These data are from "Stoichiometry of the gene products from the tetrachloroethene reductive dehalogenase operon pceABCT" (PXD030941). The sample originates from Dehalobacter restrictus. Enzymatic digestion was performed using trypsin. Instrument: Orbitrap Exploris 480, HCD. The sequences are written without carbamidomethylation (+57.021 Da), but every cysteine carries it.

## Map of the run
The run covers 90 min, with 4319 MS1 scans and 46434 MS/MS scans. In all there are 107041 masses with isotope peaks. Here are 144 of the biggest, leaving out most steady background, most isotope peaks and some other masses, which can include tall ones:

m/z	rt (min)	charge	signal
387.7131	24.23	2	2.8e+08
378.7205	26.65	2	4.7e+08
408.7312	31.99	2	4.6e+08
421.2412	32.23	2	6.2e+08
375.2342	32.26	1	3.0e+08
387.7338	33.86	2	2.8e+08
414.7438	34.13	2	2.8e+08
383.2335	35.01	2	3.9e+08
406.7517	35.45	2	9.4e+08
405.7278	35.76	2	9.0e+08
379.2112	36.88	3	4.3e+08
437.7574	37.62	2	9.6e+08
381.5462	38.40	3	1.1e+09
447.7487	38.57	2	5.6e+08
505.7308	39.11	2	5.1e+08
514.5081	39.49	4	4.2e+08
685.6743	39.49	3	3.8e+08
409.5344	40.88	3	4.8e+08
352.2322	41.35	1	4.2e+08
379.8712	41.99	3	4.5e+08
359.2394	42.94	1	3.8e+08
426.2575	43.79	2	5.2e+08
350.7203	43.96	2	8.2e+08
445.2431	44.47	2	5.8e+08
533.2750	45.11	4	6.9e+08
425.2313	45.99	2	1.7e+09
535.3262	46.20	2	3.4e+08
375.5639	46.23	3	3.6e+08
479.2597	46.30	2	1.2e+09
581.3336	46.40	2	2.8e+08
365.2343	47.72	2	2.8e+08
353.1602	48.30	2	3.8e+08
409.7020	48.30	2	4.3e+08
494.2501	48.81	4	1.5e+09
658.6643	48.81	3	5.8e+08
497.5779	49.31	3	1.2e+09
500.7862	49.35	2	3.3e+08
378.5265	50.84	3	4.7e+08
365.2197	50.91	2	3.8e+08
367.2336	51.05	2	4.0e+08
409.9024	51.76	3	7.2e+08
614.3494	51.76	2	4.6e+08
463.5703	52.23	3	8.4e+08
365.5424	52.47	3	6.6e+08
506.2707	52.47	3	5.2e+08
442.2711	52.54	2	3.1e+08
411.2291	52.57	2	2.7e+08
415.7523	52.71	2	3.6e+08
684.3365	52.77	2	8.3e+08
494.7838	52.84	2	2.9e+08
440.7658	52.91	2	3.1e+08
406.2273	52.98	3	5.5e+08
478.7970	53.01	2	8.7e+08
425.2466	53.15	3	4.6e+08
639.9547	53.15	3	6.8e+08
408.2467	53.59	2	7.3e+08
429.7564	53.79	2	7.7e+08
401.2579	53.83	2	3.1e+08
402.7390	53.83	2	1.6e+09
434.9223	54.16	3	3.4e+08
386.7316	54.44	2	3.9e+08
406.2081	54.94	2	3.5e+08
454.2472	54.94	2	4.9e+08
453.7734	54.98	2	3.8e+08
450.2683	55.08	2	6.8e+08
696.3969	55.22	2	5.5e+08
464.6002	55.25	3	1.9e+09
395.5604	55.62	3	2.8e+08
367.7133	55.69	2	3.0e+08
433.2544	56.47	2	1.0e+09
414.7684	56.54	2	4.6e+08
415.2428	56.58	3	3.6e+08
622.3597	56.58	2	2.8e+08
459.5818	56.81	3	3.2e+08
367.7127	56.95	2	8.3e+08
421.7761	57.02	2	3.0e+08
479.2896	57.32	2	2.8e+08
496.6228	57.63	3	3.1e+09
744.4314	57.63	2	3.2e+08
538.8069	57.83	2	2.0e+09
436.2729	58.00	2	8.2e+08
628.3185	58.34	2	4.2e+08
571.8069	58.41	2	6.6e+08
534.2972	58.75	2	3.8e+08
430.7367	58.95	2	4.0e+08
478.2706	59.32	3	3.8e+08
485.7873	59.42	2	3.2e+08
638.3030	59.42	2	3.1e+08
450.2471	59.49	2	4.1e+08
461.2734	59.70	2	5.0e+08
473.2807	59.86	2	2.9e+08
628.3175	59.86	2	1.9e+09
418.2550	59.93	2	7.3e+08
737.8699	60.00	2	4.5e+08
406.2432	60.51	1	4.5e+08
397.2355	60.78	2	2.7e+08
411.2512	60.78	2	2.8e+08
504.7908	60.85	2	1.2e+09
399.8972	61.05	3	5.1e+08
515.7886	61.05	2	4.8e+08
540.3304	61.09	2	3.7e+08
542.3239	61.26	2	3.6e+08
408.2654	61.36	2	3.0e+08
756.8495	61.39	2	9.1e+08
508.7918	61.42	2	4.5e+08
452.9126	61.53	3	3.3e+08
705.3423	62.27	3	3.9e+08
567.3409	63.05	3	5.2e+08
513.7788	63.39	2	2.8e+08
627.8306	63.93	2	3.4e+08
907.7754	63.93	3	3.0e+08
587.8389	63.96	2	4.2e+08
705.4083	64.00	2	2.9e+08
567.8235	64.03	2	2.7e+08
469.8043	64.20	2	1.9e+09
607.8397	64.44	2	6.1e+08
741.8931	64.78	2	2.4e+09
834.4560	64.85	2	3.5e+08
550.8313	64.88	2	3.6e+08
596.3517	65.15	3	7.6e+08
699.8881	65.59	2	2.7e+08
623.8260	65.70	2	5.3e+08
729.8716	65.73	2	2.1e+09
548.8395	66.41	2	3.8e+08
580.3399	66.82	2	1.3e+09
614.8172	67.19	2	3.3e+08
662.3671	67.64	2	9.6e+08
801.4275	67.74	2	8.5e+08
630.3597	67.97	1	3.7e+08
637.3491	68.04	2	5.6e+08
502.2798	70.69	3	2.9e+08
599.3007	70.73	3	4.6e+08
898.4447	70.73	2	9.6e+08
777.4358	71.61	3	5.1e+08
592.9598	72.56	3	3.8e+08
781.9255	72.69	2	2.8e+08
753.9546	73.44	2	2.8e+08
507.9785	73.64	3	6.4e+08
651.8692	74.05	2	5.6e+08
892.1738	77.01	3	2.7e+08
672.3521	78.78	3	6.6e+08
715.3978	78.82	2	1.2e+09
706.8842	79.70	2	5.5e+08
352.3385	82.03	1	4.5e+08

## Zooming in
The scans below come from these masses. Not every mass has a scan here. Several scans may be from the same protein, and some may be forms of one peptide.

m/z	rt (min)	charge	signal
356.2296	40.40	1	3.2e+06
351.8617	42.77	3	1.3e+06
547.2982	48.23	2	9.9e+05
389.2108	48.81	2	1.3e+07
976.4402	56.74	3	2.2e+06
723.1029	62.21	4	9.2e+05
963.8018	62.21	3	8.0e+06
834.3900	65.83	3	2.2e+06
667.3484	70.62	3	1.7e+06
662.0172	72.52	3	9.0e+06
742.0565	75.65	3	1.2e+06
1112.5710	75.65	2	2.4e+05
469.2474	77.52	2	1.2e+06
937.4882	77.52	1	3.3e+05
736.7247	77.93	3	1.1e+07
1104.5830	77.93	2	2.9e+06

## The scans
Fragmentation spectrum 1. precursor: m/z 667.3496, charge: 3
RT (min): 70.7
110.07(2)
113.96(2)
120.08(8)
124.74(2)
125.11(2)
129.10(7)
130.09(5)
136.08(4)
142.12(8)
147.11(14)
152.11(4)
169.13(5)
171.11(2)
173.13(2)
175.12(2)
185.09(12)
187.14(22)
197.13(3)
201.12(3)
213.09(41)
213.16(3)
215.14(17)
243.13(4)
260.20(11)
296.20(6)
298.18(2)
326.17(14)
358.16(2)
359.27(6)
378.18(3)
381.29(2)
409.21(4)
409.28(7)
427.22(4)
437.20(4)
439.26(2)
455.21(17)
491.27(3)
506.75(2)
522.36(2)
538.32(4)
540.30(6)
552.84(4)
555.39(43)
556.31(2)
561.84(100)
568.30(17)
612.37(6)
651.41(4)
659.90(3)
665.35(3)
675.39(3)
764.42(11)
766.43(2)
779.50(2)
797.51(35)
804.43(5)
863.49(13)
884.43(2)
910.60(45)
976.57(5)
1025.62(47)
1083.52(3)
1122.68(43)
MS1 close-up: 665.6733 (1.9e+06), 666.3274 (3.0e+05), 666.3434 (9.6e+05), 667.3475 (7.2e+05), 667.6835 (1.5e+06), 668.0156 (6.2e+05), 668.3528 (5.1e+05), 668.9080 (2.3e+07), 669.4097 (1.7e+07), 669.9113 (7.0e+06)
Rank 1: SM(ox)TGHLLGAAGAIEAIICAK, probability 90%
Assigned peaks:
* 147.11 = y1
* 378.18 = y3
* 491.27 = y4
* 675.39 = y6
* 804.43 = y7
* 884.43 = b9
* 506.75 = b11²⁺
* 1083.52 = b12
* 129.10 = y1-H2O
* 130.09 = y1-NH3
* 201.12 = y2-NH3
* 110.07 = imm H

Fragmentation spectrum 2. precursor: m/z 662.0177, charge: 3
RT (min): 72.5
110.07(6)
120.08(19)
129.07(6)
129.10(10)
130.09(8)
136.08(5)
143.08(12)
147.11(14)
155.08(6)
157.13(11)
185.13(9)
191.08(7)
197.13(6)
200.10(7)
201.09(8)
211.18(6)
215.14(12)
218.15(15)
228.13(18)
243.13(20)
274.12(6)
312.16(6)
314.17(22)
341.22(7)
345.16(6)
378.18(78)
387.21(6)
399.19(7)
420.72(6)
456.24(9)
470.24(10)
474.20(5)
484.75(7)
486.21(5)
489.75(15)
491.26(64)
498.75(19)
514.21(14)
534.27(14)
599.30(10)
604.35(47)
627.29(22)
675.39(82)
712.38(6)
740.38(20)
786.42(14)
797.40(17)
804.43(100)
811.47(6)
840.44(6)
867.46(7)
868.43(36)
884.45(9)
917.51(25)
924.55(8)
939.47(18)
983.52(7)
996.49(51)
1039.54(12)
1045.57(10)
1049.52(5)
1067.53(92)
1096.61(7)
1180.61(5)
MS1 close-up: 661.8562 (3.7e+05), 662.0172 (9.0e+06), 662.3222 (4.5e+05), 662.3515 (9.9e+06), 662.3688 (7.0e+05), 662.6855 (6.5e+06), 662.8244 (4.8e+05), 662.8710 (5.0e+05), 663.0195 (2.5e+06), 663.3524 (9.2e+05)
Relative to scan 1, this peptide measures about 16.00 Da lighter. Recurring here: scan 1's y1, y3, y4, y6 and y7. Shifted by that mass, divided by the ion's charge: scan 1's b9 to 868.43, b11²⁺ to 498.75, b12 to 1067.53.
Rank 1: SMTGHLLGAAGAIEAIICAK, probability 99%
Assigned peaks:
* 147.11 = y1
* 218.15 = y2
* 378.18 = y3
* 491.26 = y4
* 604.35 = y5
* 675.39 = y6
* 804.43 = y7
* 917.51 = y8
* 1045.57 = y10
* 514.21 = b5
* 627.29 = b6
* 740.38 = b7
* 797.40 = b8
* 868.43 = b9
* 939.47 = b10
* 470.24 = b10²⁺
* 996.49 = b11
* 498.75 = b11²⁺
* 1067.53 = b12
* 534.27 = b12²⁺
* 1180.61 = b13
* 129.10 = y1-H2O
* 130.09 = y1-NH3
* 786.42 = y7-H2O
* 489.75 = b11-H2O²⁺
* 1049.52 = b12-H2O
* 191.08 = a2
* 486.21 = a5
* 599.30 = a6
* 712.38 = a7
* 840.44 = a9
* 1039.54 = a12
* 129.07 = int(GA)
* 143.08 = int(AA)
* 157.13 = int(AI-CO)
* 185.13 = int(AI)
* 200.10 = int(GAA)
* 201.09 = int(EA)
* 215.14 = int(IE-CO)
* 243.13 = int(IE)
* 274.12 = int(IC)
* 314.17 = int(AIE)
* 345.16 = int(ICA)
* 387.21 = int(IIC)
* 110.07 = imm H

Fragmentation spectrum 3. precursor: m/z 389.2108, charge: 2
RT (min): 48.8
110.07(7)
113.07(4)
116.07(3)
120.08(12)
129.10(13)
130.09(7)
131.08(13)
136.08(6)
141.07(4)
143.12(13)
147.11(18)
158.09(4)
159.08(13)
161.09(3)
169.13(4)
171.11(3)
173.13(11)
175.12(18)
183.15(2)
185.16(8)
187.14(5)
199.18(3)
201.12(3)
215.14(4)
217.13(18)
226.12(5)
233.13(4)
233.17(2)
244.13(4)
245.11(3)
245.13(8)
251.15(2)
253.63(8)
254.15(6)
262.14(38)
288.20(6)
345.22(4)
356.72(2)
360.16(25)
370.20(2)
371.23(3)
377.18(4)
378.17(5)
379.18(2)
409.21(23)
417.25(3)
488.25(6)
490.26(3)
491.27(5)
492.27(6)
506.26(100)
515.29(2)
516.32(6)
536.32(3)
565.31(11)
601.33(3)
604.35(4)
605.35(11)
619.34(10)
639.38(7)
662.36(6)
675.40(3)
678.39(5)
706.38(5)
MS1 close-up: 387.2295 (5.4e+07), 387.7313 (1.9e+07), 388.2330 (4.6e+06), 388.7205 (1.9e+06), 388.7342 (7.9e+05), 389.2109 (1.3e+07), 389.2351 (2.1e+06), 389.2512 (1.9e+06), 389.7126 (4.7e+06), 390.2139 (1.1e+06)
Rank 1: ASIPFDK, probability 99%
Assigned peaks:
* 147.11 = y1
* 262.14 = y2
* 409.21 = y3
* 506.26 = y4
* 253.63 = y4²⁺
* 619.34 = y5
* 706.38 = y6
* 159.08 = b2
* 129.10 = y1-H2O
* 130.09 = y1-NH3
* 244.13 = y2-H2O
* 245.11 = y2-NH3
* 488.25 = y4-H2O
* 601.33 = y5-H2O
* 141.07 = b2-H2O
* 254.15 = b3-H2O
* 131.08 = a2
* 173.13 = int(SI-CO)
* 201.12 = int(SI)
* 217.13 = int(PF-CO)
* 245.13 = int(PF)
* 360.16 = int(PFD)
* 120.08 = imm F

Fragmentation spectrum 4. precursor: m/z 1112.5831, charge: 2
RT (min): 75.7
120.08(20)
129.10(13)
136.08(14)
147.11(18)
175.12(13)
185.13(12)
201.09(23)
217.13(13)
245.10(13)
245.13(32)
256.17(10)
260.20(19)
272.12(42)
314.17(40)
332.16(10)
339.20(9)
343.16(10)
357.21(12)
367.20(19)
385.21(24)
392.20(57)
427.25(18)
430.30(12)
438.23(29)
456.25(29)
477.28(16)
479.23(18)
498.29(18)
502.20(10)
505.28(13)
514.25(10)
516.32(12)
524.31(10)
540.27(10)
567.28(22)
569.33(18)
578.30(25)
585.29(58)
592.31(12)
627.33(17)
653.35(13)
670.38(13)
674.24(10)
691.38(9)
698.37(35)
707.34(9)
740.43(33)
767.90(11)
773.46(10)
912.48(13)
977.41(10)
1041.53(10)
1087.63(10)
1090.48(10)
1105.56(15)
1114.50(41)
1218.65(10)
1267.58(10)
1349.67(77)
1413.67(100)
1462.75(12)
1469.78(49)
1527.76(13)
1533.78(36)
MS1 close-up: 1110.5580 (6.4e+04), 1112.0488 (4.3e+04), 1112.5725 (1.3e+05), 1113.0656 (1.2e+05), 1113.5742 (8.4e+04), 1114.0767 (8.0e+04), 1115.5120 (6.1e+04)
Rank 1: VSPFFIPM(ox)AISNMASGNIAIK, probability 90%
Assigned peaks:
* 147.11 = y1
* 260.20 = y2
* 773.46 = y8
* 1105.56 = y11
* 1218.65 = y12
* 1533.78 = y15
* 578.30 = b5
* 691.38 = b6
* 129.10 = y1-H2O
* 1469.78 = y15-CH4SO
* 256.17 = a3
* 120.08 = imm F

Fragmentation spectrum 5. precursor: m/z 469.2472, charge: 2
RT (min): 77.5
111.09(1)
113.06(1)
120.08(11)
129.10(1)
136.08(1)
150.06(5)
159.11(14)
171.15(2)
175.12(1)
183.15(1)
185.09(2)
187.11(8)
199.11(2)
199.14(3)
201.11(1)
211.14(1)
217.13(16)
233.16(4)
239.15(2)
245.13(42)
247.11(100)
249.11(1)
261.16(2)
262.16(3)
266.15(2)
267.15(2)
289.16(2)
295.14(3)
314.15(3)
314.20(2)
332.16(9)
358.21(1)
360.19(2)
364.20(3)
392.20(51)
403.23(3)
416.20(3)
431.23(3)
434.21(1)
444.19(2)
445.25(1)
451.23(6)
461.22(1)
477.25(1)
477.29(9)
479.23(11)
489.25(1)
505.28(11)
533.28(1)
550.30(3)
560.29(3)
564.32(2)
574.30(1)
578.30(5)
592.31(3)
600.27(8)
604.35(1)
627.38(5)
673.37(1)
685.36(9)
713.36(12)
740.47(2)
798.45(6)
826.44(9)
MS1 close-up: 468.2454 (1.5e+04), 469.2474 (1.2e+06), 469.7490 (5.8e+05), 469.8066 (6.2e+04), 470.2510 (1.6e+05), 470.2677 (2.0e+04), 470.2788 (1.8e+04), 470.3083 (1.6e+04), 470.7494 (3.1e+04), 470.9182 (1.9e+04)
Rank 1: VSPFFIPM, probability 99%
Assigned peaks:
* 150.06 = y1
* 247.11 = y2
* 360.19 = y3
* 187.11 = b2
* 431.23 = b4
* 578.30 = b5
* 489.25 = y4-H2O
* 266.15 = b3-H2O
* 560.29 = b5-H2O
* 673.37 = b6-H2O
* 159.11 = a2
* 403.23 = a4
* 550.30 = a5
* 314.15 = int(SPF-H2O)
* 332.16 = int(SPF)
* 358.21 = int(FIP)
* 392.20 = int(PFF)
* 479.23 = int(SPFF)
* 505.28 = int(PFFI)
* 120.08 = imm F

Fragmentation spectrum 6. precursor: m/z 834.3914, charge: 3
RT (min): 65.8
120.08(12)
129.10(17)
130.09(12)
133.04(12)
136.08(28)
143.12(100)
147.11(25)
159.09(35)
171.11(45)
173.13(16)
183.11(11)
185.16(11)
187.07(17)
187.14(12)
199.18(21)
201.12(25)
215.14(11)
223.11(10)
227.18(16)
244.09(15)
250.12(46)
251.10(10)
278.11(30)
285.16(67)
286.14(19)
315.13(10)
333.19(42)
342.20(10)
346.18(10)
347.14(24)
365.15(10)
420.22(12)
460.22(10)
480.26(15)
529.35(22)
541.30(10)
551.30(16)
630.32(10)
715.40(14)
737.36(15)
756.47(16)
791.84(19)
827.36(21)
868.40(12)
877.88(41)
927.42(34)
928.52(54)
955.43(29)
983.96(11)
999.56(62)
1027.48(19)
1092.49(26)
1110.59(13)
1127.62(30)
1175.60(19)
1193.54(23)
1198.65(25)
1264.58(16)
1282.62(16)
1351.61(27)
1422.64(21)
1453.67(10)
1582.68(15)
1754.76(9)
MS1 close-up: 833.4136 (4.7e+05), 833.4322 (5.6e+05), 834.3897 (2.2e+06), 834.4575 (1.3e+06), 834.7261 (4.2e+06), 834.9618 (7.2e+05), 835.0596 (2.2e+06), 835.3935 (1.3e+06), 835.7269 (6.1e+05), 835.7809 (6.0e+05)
Rank 1: GINYSIVTACASATHSMGEAFWK, probability 99%
Assigned peaks:
* 147.11 = y1
* 333.19 = y2
* 480.26 = y3
* 551.30 = y4
* 737.36 = y6
* 868.40 = y7
* 955.43 = y8
* 1092.49 = y9
* 1193.54 = y10
* 1264.58 = y11
* 1351.61 = y12
* 1422.64 = y13
* 1582.68 = y14
* 791.84 = y14²⁺
* 827.36 = y15²⁺
* 1754.76 = y16
* 877.88 = y16²⁺
* 927.42 = y17²⁺
* 983.96 = y18²⁺
* 1027.48 = y19²⁺
* 171.11 = b2
* 285.16 = b3
* 129.10 = y1-H2O
* 130.09 = y1-NH3
* 630.32 = b6-H2O
* 143.12 = a2
* 173.13 = int(SI-CO)
* 183.11 = int(SI-H2O)
* 187.07 = int(GE)
* 201.12 = int(SI)
* 223.11 = int(YS-CO)
* 250.12 = int(NY-CO)
* 251.10 = int(YS)
* 278.11 = int(NY)
* 347.14 = int(NYS-H2O)
* 365.15 = int(NYS)
* 120.08 = imm F
* 133.04 = imm C(cam)
* 136.08 = imm Y
* 159.09 = imm W
Probable co-eluting peptide: LLDQAQAGDNIGALLR, charge 2, m/z 834.46; its peaks: b2 227.18, b3 342.20, y5 529.35, b5 541.30, y7 756.47, y9 928.52, y10 999.56, y11 1127.62, y12 1198.65

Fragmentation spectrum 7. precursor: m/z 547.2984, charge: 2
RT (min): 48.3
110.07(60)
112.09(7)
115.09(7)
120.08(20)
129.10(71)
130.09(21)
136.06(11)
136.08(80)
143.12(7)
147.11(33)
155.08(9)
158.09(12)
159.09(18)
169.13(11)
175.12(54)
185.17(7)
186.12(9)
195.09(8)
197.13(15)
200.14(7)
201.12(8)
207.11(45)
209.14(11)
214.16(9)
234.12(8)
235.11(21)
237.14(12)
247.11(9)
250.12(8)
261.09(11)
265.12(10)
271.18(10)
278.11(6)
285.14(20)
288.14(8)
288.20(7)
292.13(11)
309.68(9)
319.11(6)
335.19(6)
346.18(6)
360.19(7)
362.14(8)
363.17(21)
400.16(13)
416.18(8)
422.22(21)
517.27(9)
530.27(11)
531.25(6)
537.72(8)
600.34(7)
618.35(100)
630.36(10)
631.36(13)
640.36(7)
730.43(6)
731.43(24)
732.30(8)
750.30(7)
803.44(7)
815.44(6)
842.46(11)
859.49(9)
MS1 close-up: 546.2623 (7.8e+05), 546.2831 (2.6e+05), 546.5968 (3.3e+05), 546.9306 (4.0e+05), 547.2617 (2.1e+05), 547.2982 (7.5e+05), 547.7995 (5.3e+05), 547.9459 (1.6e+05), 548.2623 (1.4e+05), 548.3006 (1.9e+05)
Rank 1: AYQIPVSSTK, probability 99%
Assigned peaks:
* 147.11 = y1
* 335.19 = y3
* 422.22 = y4
* 618.35 = y6
* 309.68 = y6²⁺
* 731.43 = y7
* 859.49 = y8
* 235.11 = b2
* 363.17 = b3
* 129.10 = y1-H2O
* 130.09 = y1-NH3
* 600.34 = y6-H2O
* 842.46 = y8-NH3
* 207.11 = a2
* 136.08 = imm Y

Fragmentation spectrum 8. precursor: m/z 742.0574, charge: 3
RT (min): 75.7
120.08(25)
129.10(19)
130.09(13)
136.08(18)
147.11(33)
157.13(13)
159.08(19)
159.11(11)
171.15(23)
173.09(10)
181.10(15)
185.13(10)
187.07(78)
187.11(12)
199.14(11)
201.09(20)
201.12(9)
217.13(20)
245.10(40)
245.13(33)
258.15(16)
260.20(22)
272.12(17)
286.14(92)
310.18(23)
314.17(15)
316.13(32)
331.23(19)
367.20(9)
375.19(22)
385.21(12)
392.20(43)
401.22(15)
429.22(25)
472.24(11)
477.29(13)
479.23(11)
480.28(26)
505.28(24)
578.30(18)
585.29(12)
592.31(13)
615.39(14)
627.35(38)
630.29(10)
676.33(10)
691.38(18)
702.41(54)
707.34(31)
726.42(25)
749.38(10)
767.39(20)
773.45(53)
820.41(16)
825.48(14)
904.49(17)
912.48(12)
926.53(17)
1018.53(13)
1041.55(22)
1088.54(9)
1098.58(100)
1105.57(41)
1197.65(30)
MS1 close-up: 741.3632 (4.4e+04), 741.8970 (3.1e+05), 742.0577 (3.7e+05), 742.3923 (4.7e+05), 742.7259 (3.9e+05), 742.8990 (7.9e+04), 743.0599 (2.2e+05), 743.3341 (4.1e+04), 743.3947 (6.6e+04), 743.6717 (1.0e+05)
Same neutral mass as scan 4, in a different charge state and at about the same time. Recurring here: that scan's b5, b6, y1, y2, y8 and y11.
Rank 1: VSPFFIPM(ox)AISNMASGNIAIK, probability 99%
Assigned peaks:
* 147.11 = y1
* 260.20 = y2
* 331.23 = y3
* 615.39 = y6
* 702.41 = y7
* 773.45 = y8
* 904.49 = y9
* 1018.53 = y10
* 1105.57 = y11
* 767.39 = y15²⁺
* 187.11 = b2
* 578.30 = b5
* 691.38 = b6
* 129.10 = y1-H2O
* 130.09 = y1-NH3
* 1088.54 = y11-NH3
* 159.11 = a2
* 316.13 = int(PM(ox)A)
* 392.20 = int(PFF)
* 429.22 = int(IPM(ox)A)
* 479.23 = int(SPFF)
* 505.28 = int(PFFI)
* 630.29 = int(PM(ox)AISN)
* 120.08 = imm F
Probable co-eluting peptide: EAALAELLPM(ox)QEGDFYGILK, charge 3, m/z 742.04; its peaks: b2 201.09, b3 272.12, b4 385.21, b6 585.29, y8 912.48

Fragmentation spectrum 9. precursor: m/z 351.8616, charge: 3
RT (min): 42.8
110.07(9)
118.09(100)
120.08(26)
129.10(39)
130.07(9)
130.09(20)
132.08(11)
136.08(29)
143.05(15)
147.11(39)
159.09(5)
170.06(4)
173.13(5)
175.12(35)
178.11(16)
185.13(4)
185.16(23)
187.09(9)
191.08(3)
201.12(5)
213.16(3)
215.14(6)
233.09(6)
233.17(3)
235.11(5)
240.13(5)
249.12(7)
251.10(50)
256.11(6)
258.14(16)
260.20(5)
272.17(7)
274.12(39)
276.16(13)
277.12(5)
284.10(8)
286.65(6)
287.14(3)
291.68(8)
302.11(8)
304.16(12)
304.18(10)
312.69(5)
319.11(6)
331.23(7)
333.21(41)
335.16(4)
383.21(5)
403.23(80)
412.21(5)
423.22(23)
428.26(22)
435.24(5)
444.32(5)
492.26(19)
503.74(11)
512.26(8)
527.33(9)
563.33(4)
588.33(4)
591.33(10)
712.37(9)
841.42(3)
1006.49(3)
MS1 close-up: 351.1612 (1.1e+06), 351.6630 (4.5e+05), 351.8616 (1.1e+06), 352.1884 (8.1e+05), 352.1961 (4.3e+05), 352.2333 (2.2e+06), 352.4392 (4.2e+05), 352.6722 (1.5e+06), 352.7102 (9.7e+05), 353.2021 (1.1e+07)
Rank 1: VLESLEHAR, probability 50%
Assigned peaks:
* 175.12 = y1
* 383.21 = y3
* 512.26 = y4
* 712.37 = y6
* 841.42 = y7
* 213.16 = b2
* 412.21 = y7-H2O²⁺
* 185.16 = a2
* 110.07 = imm H

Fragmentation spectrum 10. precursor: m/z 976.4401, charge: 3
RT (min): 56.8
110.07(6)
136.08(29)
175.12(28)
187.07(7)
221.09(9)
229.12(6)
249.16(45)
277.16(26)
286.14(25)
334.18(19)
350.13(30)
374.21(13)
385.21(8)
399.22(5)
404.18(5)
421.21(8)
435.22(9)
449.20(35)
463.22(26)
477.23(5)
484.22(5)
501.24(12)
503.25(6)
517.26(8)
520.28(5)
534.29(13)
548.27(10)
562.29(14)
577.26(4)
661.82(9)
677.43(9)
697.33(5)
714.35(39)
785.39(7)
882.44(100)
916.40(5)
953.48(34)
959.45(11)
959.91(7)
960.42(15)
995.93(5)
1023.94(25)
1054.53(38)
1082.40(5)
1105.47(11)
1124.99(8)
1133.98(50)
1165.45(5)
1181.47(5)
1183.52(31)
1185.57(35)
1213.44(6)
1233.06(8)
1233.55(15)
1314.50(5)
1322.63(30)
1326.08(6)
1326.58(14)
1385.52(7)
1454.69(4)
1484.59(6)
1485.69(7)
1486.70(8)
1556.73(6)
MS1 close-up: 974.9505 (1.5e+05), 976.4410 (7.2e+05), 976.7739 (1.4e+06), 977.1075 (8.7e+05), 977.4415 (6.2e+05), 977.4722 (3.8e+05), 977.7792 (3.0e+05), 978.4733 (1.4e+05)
Rank 1: IYGEVVGYGASCDAYHMTAPAPGGEGAAR, probability 99%
Assigned peaks:
* 175.12 = y1
* 374.21 = y4
* 503.25 = y5
* 714.35 = y8
* 785.39 = y9
* 882.44 = y10
* 953.48 = y11
* 1054.53 = y12
* 1185.57 = y13
* 1322.63 = y14
* 661.82 = y14²⁺
* 1485.69 = y15
* 1556.73 = y16
* 916.40 = y18²⁺
* 959.91 = y19²⁺
* 1023.94 = y21²⁺
* 1105.47 = y22²⁺
* 1133.98 = y23²⁺
* 1183.52 = y24²⁺
* 1233.06 = y25²⁺
* 1326.08 = y27²⁺
* 277.16 = b2
* 334.18 = b3
* 463.22 = b4
* 562.29 = b5
* 697.33 = y8-NH3
* 1124.99 = y23-H2O²⁺
* 249.16 = a2
* 435.22 = a4
* 534.29 = a5
* 187.07 = int(GE)
* 221.09 = int(YG)
* 229.12 = int(EV)
* 286.14 = int(GEV)
* 350.13 = int(YGE)
* 385.21 = int(GEVV)
* 449.20 = int(YGEV)
* 110.07 = imm H
* 136.08 = imm Y
* 1233.55 = y25²⁺ isotope
* 1326.58 = y27²⁺ isotope
* 1486.70 = y15 isotope

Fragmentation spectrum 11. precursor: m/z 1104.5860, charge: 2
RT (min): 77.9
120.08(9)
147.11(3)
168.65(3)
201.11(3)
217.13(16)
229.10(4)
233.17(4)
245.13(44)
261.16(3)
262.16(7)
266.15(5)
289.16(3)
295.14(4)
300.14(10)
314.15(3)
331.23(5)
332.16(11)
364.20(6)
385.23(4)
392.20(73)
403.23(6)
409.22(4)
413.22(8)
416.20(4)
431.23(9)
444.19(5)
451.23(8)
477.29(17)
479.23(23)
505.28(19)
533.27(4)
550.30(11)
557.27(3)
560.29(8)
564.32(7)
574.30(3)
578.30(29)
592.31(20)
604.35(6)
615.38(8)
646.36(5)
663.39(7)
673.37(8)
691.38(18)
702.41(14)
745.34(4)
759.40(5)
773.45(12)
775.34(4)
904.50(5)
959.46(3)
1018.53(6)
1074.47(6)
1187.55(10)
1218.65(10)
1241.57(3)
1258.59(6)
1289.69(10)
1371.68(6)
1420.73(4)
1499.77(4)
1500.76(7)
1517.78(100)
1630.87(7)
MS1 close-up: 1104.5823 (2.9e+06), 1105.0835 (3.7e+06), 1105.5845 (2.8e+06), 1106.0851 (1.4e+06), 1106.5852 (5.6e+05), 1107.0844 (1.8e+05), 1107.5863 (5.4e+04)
Relative to scan 8, the neutral mass is about 15.99 Da lighter. Recurring here: that scan's b6, y1, y3, y6, y7, y8, y9 and y10. Shifted by that mass, divided by the ion's charge: scan 8's y15²⁺ to 759.40.
Rank 1: VSPFFIPMAISNMASGNIAIK, probability 99%
Assigned peaks:
* 147.11 = y1
* 331.23 = y3
* 615.38 = y6
* 702.41 = y7
* 773.45 = y8
* 904.50 = y9
* 1018.53 = y10
* 1218.65 = y12
* 1289.69 = y13
* 1420.73 = y14
* 1517.78 = y15
* 759.40 = y15²⁺
* 1630.87 = y16
* 431.23 = b4
* 578.30 = b5
* 691.38 = b6
* 1499.77 = y15-H2O
* 1500.76 = y15-NH3
* 266.15 = b3-H2O
* 413.22 = b4-H2O
* 560.29 = b5-H2O
* 673.37 = b6-H2O
* 403.23 = a4
* 550.30 = a5
* 663.39 = a6
* 201.11 = int(PM-CO)
* 217.13 = int(PF-CO)
* 229.10 = int(PM)
* 233.17 = int(FI-CO)
* 245.13 = int(PF)
* 261.16 = int(FI)
* 295.14 = int(FF)
* 300.14 = int(PMA)
* 314.15 = int(SPF-H2O)
* 332.16 = int(SPF)
* 392.20 = int(PFF)
* 479.23 = int(SPFF)
* 505.28 = int(PFFI)
* 120.08 = imm F

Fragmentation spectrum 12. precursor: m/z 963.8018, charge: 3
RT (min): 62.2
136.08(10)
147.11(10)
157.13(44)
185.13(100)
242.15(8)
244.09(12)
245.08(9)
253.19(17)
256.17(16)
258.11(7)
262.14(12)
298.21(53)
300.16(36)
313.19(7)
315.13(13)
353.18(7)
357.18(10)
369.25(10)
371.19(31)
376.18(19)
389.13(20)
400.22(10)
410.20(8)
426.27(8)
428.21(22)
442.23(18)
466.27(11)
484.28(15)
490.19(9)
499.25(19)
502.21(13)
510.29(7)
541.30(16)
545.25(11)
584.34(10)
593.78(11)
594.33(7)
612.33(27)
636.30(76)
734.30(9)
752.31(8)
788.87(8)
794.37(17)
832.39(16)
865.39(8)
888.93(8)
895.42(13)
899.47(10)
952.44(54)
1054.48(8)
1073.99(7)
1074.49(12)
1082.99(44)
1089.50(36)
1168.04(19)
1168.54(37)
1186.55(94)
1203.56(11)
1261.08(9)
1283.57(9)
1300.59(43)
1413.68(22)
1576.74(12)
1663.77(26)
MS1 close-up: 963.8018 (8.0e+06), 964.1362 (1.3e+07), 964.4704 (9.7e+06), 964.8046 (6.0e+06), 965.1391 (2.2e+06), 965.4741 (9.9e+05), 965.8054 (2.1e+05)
Rank 1: LALADAGIGSDEISYINPHGTGTPYNDK, probability 99%
Assigned peaks:
* 147.11 = y1
* 262.14 = y2
* 376.18 = y3
* 636.30 = y5
* 794.37 = y7
* 895.42 = y8
* 952.44 = y9
* 1089.50 = y10
* 545.25 = y10²⁺
* 1186.55 = y11
* 593.78 = y11²⁺
* 1300.59 = y12
* 1413.68 = y13
* 1576.74 = y14
* 788.87 = y14²⁺
* 1663.77 = y15
* 832.39 = y15²⁺
* 888.93 = y16²⁺
* 1054.48 = y19²⁺
* 1082.99 = y20²⁺
* 1168.04 = y22²⁺
* 1203.56 = y23²⁺
* 1261.08 = y24²⁺
* 185.13 = b2
* 298.21 = b3
* 369.25 = b4
* 484.28 = b5
* 612.33 = b7
* 1168.54 = y11-H2O
* 1283.57 = y12-NH3
* 1073.99 = y20-H2O²⁺
* 1074.49 = y20-NH3²⁺
* 466.27 = b5-H2O
* 594.33 = b7-H2O
* 157.13 = a2
* 584.34 = a7
* 242.15 = int(AGI)
* 244.09 = int(DAG)
* 245.08 = int(DE)
* 256.17 = int(ALA)
* 258.11 = int(ADA)
* 300.16 = int(LAD)
* 315.13 = int(ADAG)
* 357.18 = int(DAGI)
* 371.19 = int(ALAD)
* 389.13 = int(GSDE)
* 490.19 = int(PYND)
* 136.08 = imm Y

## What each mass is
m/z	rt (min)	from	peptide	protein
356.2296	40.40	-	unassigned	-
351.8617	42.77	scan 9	VLESLEHAR (only a guess)	fabF, if the peptide is right
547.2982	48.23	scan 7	AYQIPVSSTK	fabF
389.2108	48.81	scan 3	ASIPFDK	fabF
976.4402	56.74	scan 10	IYGEVVGYGASCDAYHMTAPAPGGEGAAR	fabF
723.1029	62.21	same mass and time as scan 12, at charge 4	LALADAGIGSDEISYINPHGTGTPYNDK	fabF
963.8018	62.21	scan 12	LALADAGIGSDEISYINPHGTGTPYNDK	fabF
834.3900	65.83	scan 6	GINYSIVTACASATHSMGEAFWK	fabF
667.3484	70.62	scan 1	SM(ox)TGHLLGAAGAIEAIICAK	fabF
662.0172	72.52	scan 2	SMTGHLLGAAGAIEAIICAK	fabF
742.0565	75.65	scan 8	VSPFFIPM(ox)AISNMASGNIAIK	fabF
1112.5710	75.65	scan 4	VSPFFIPM(ox)AISNMASGNIAIK	fabF
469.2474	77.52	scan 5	VSPFFIPM	fabF
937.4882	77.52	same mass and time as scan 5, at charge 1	VSPFFIPM	fabF
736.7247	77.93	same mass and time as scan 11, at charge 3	VSPFFIPMAISNMASGNIAIK	fabF
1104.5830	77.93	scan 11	VSPFFIPMAISNMASGNIAIK	fabF

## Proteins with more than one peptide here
- Scans 1, 2, 3, 4, 5, 6, 7, 8, 10, 11 and 12: 8 peptides of 3-oxoacyl-[acyl-carrier-protein] synthase 2 (fabF, A0A857DKU7). These scans cover residues 129-149, 154-176, 217-223, 252-280, 284-311 and 325-354 of its 413 residues. Scan 9 may belong here too.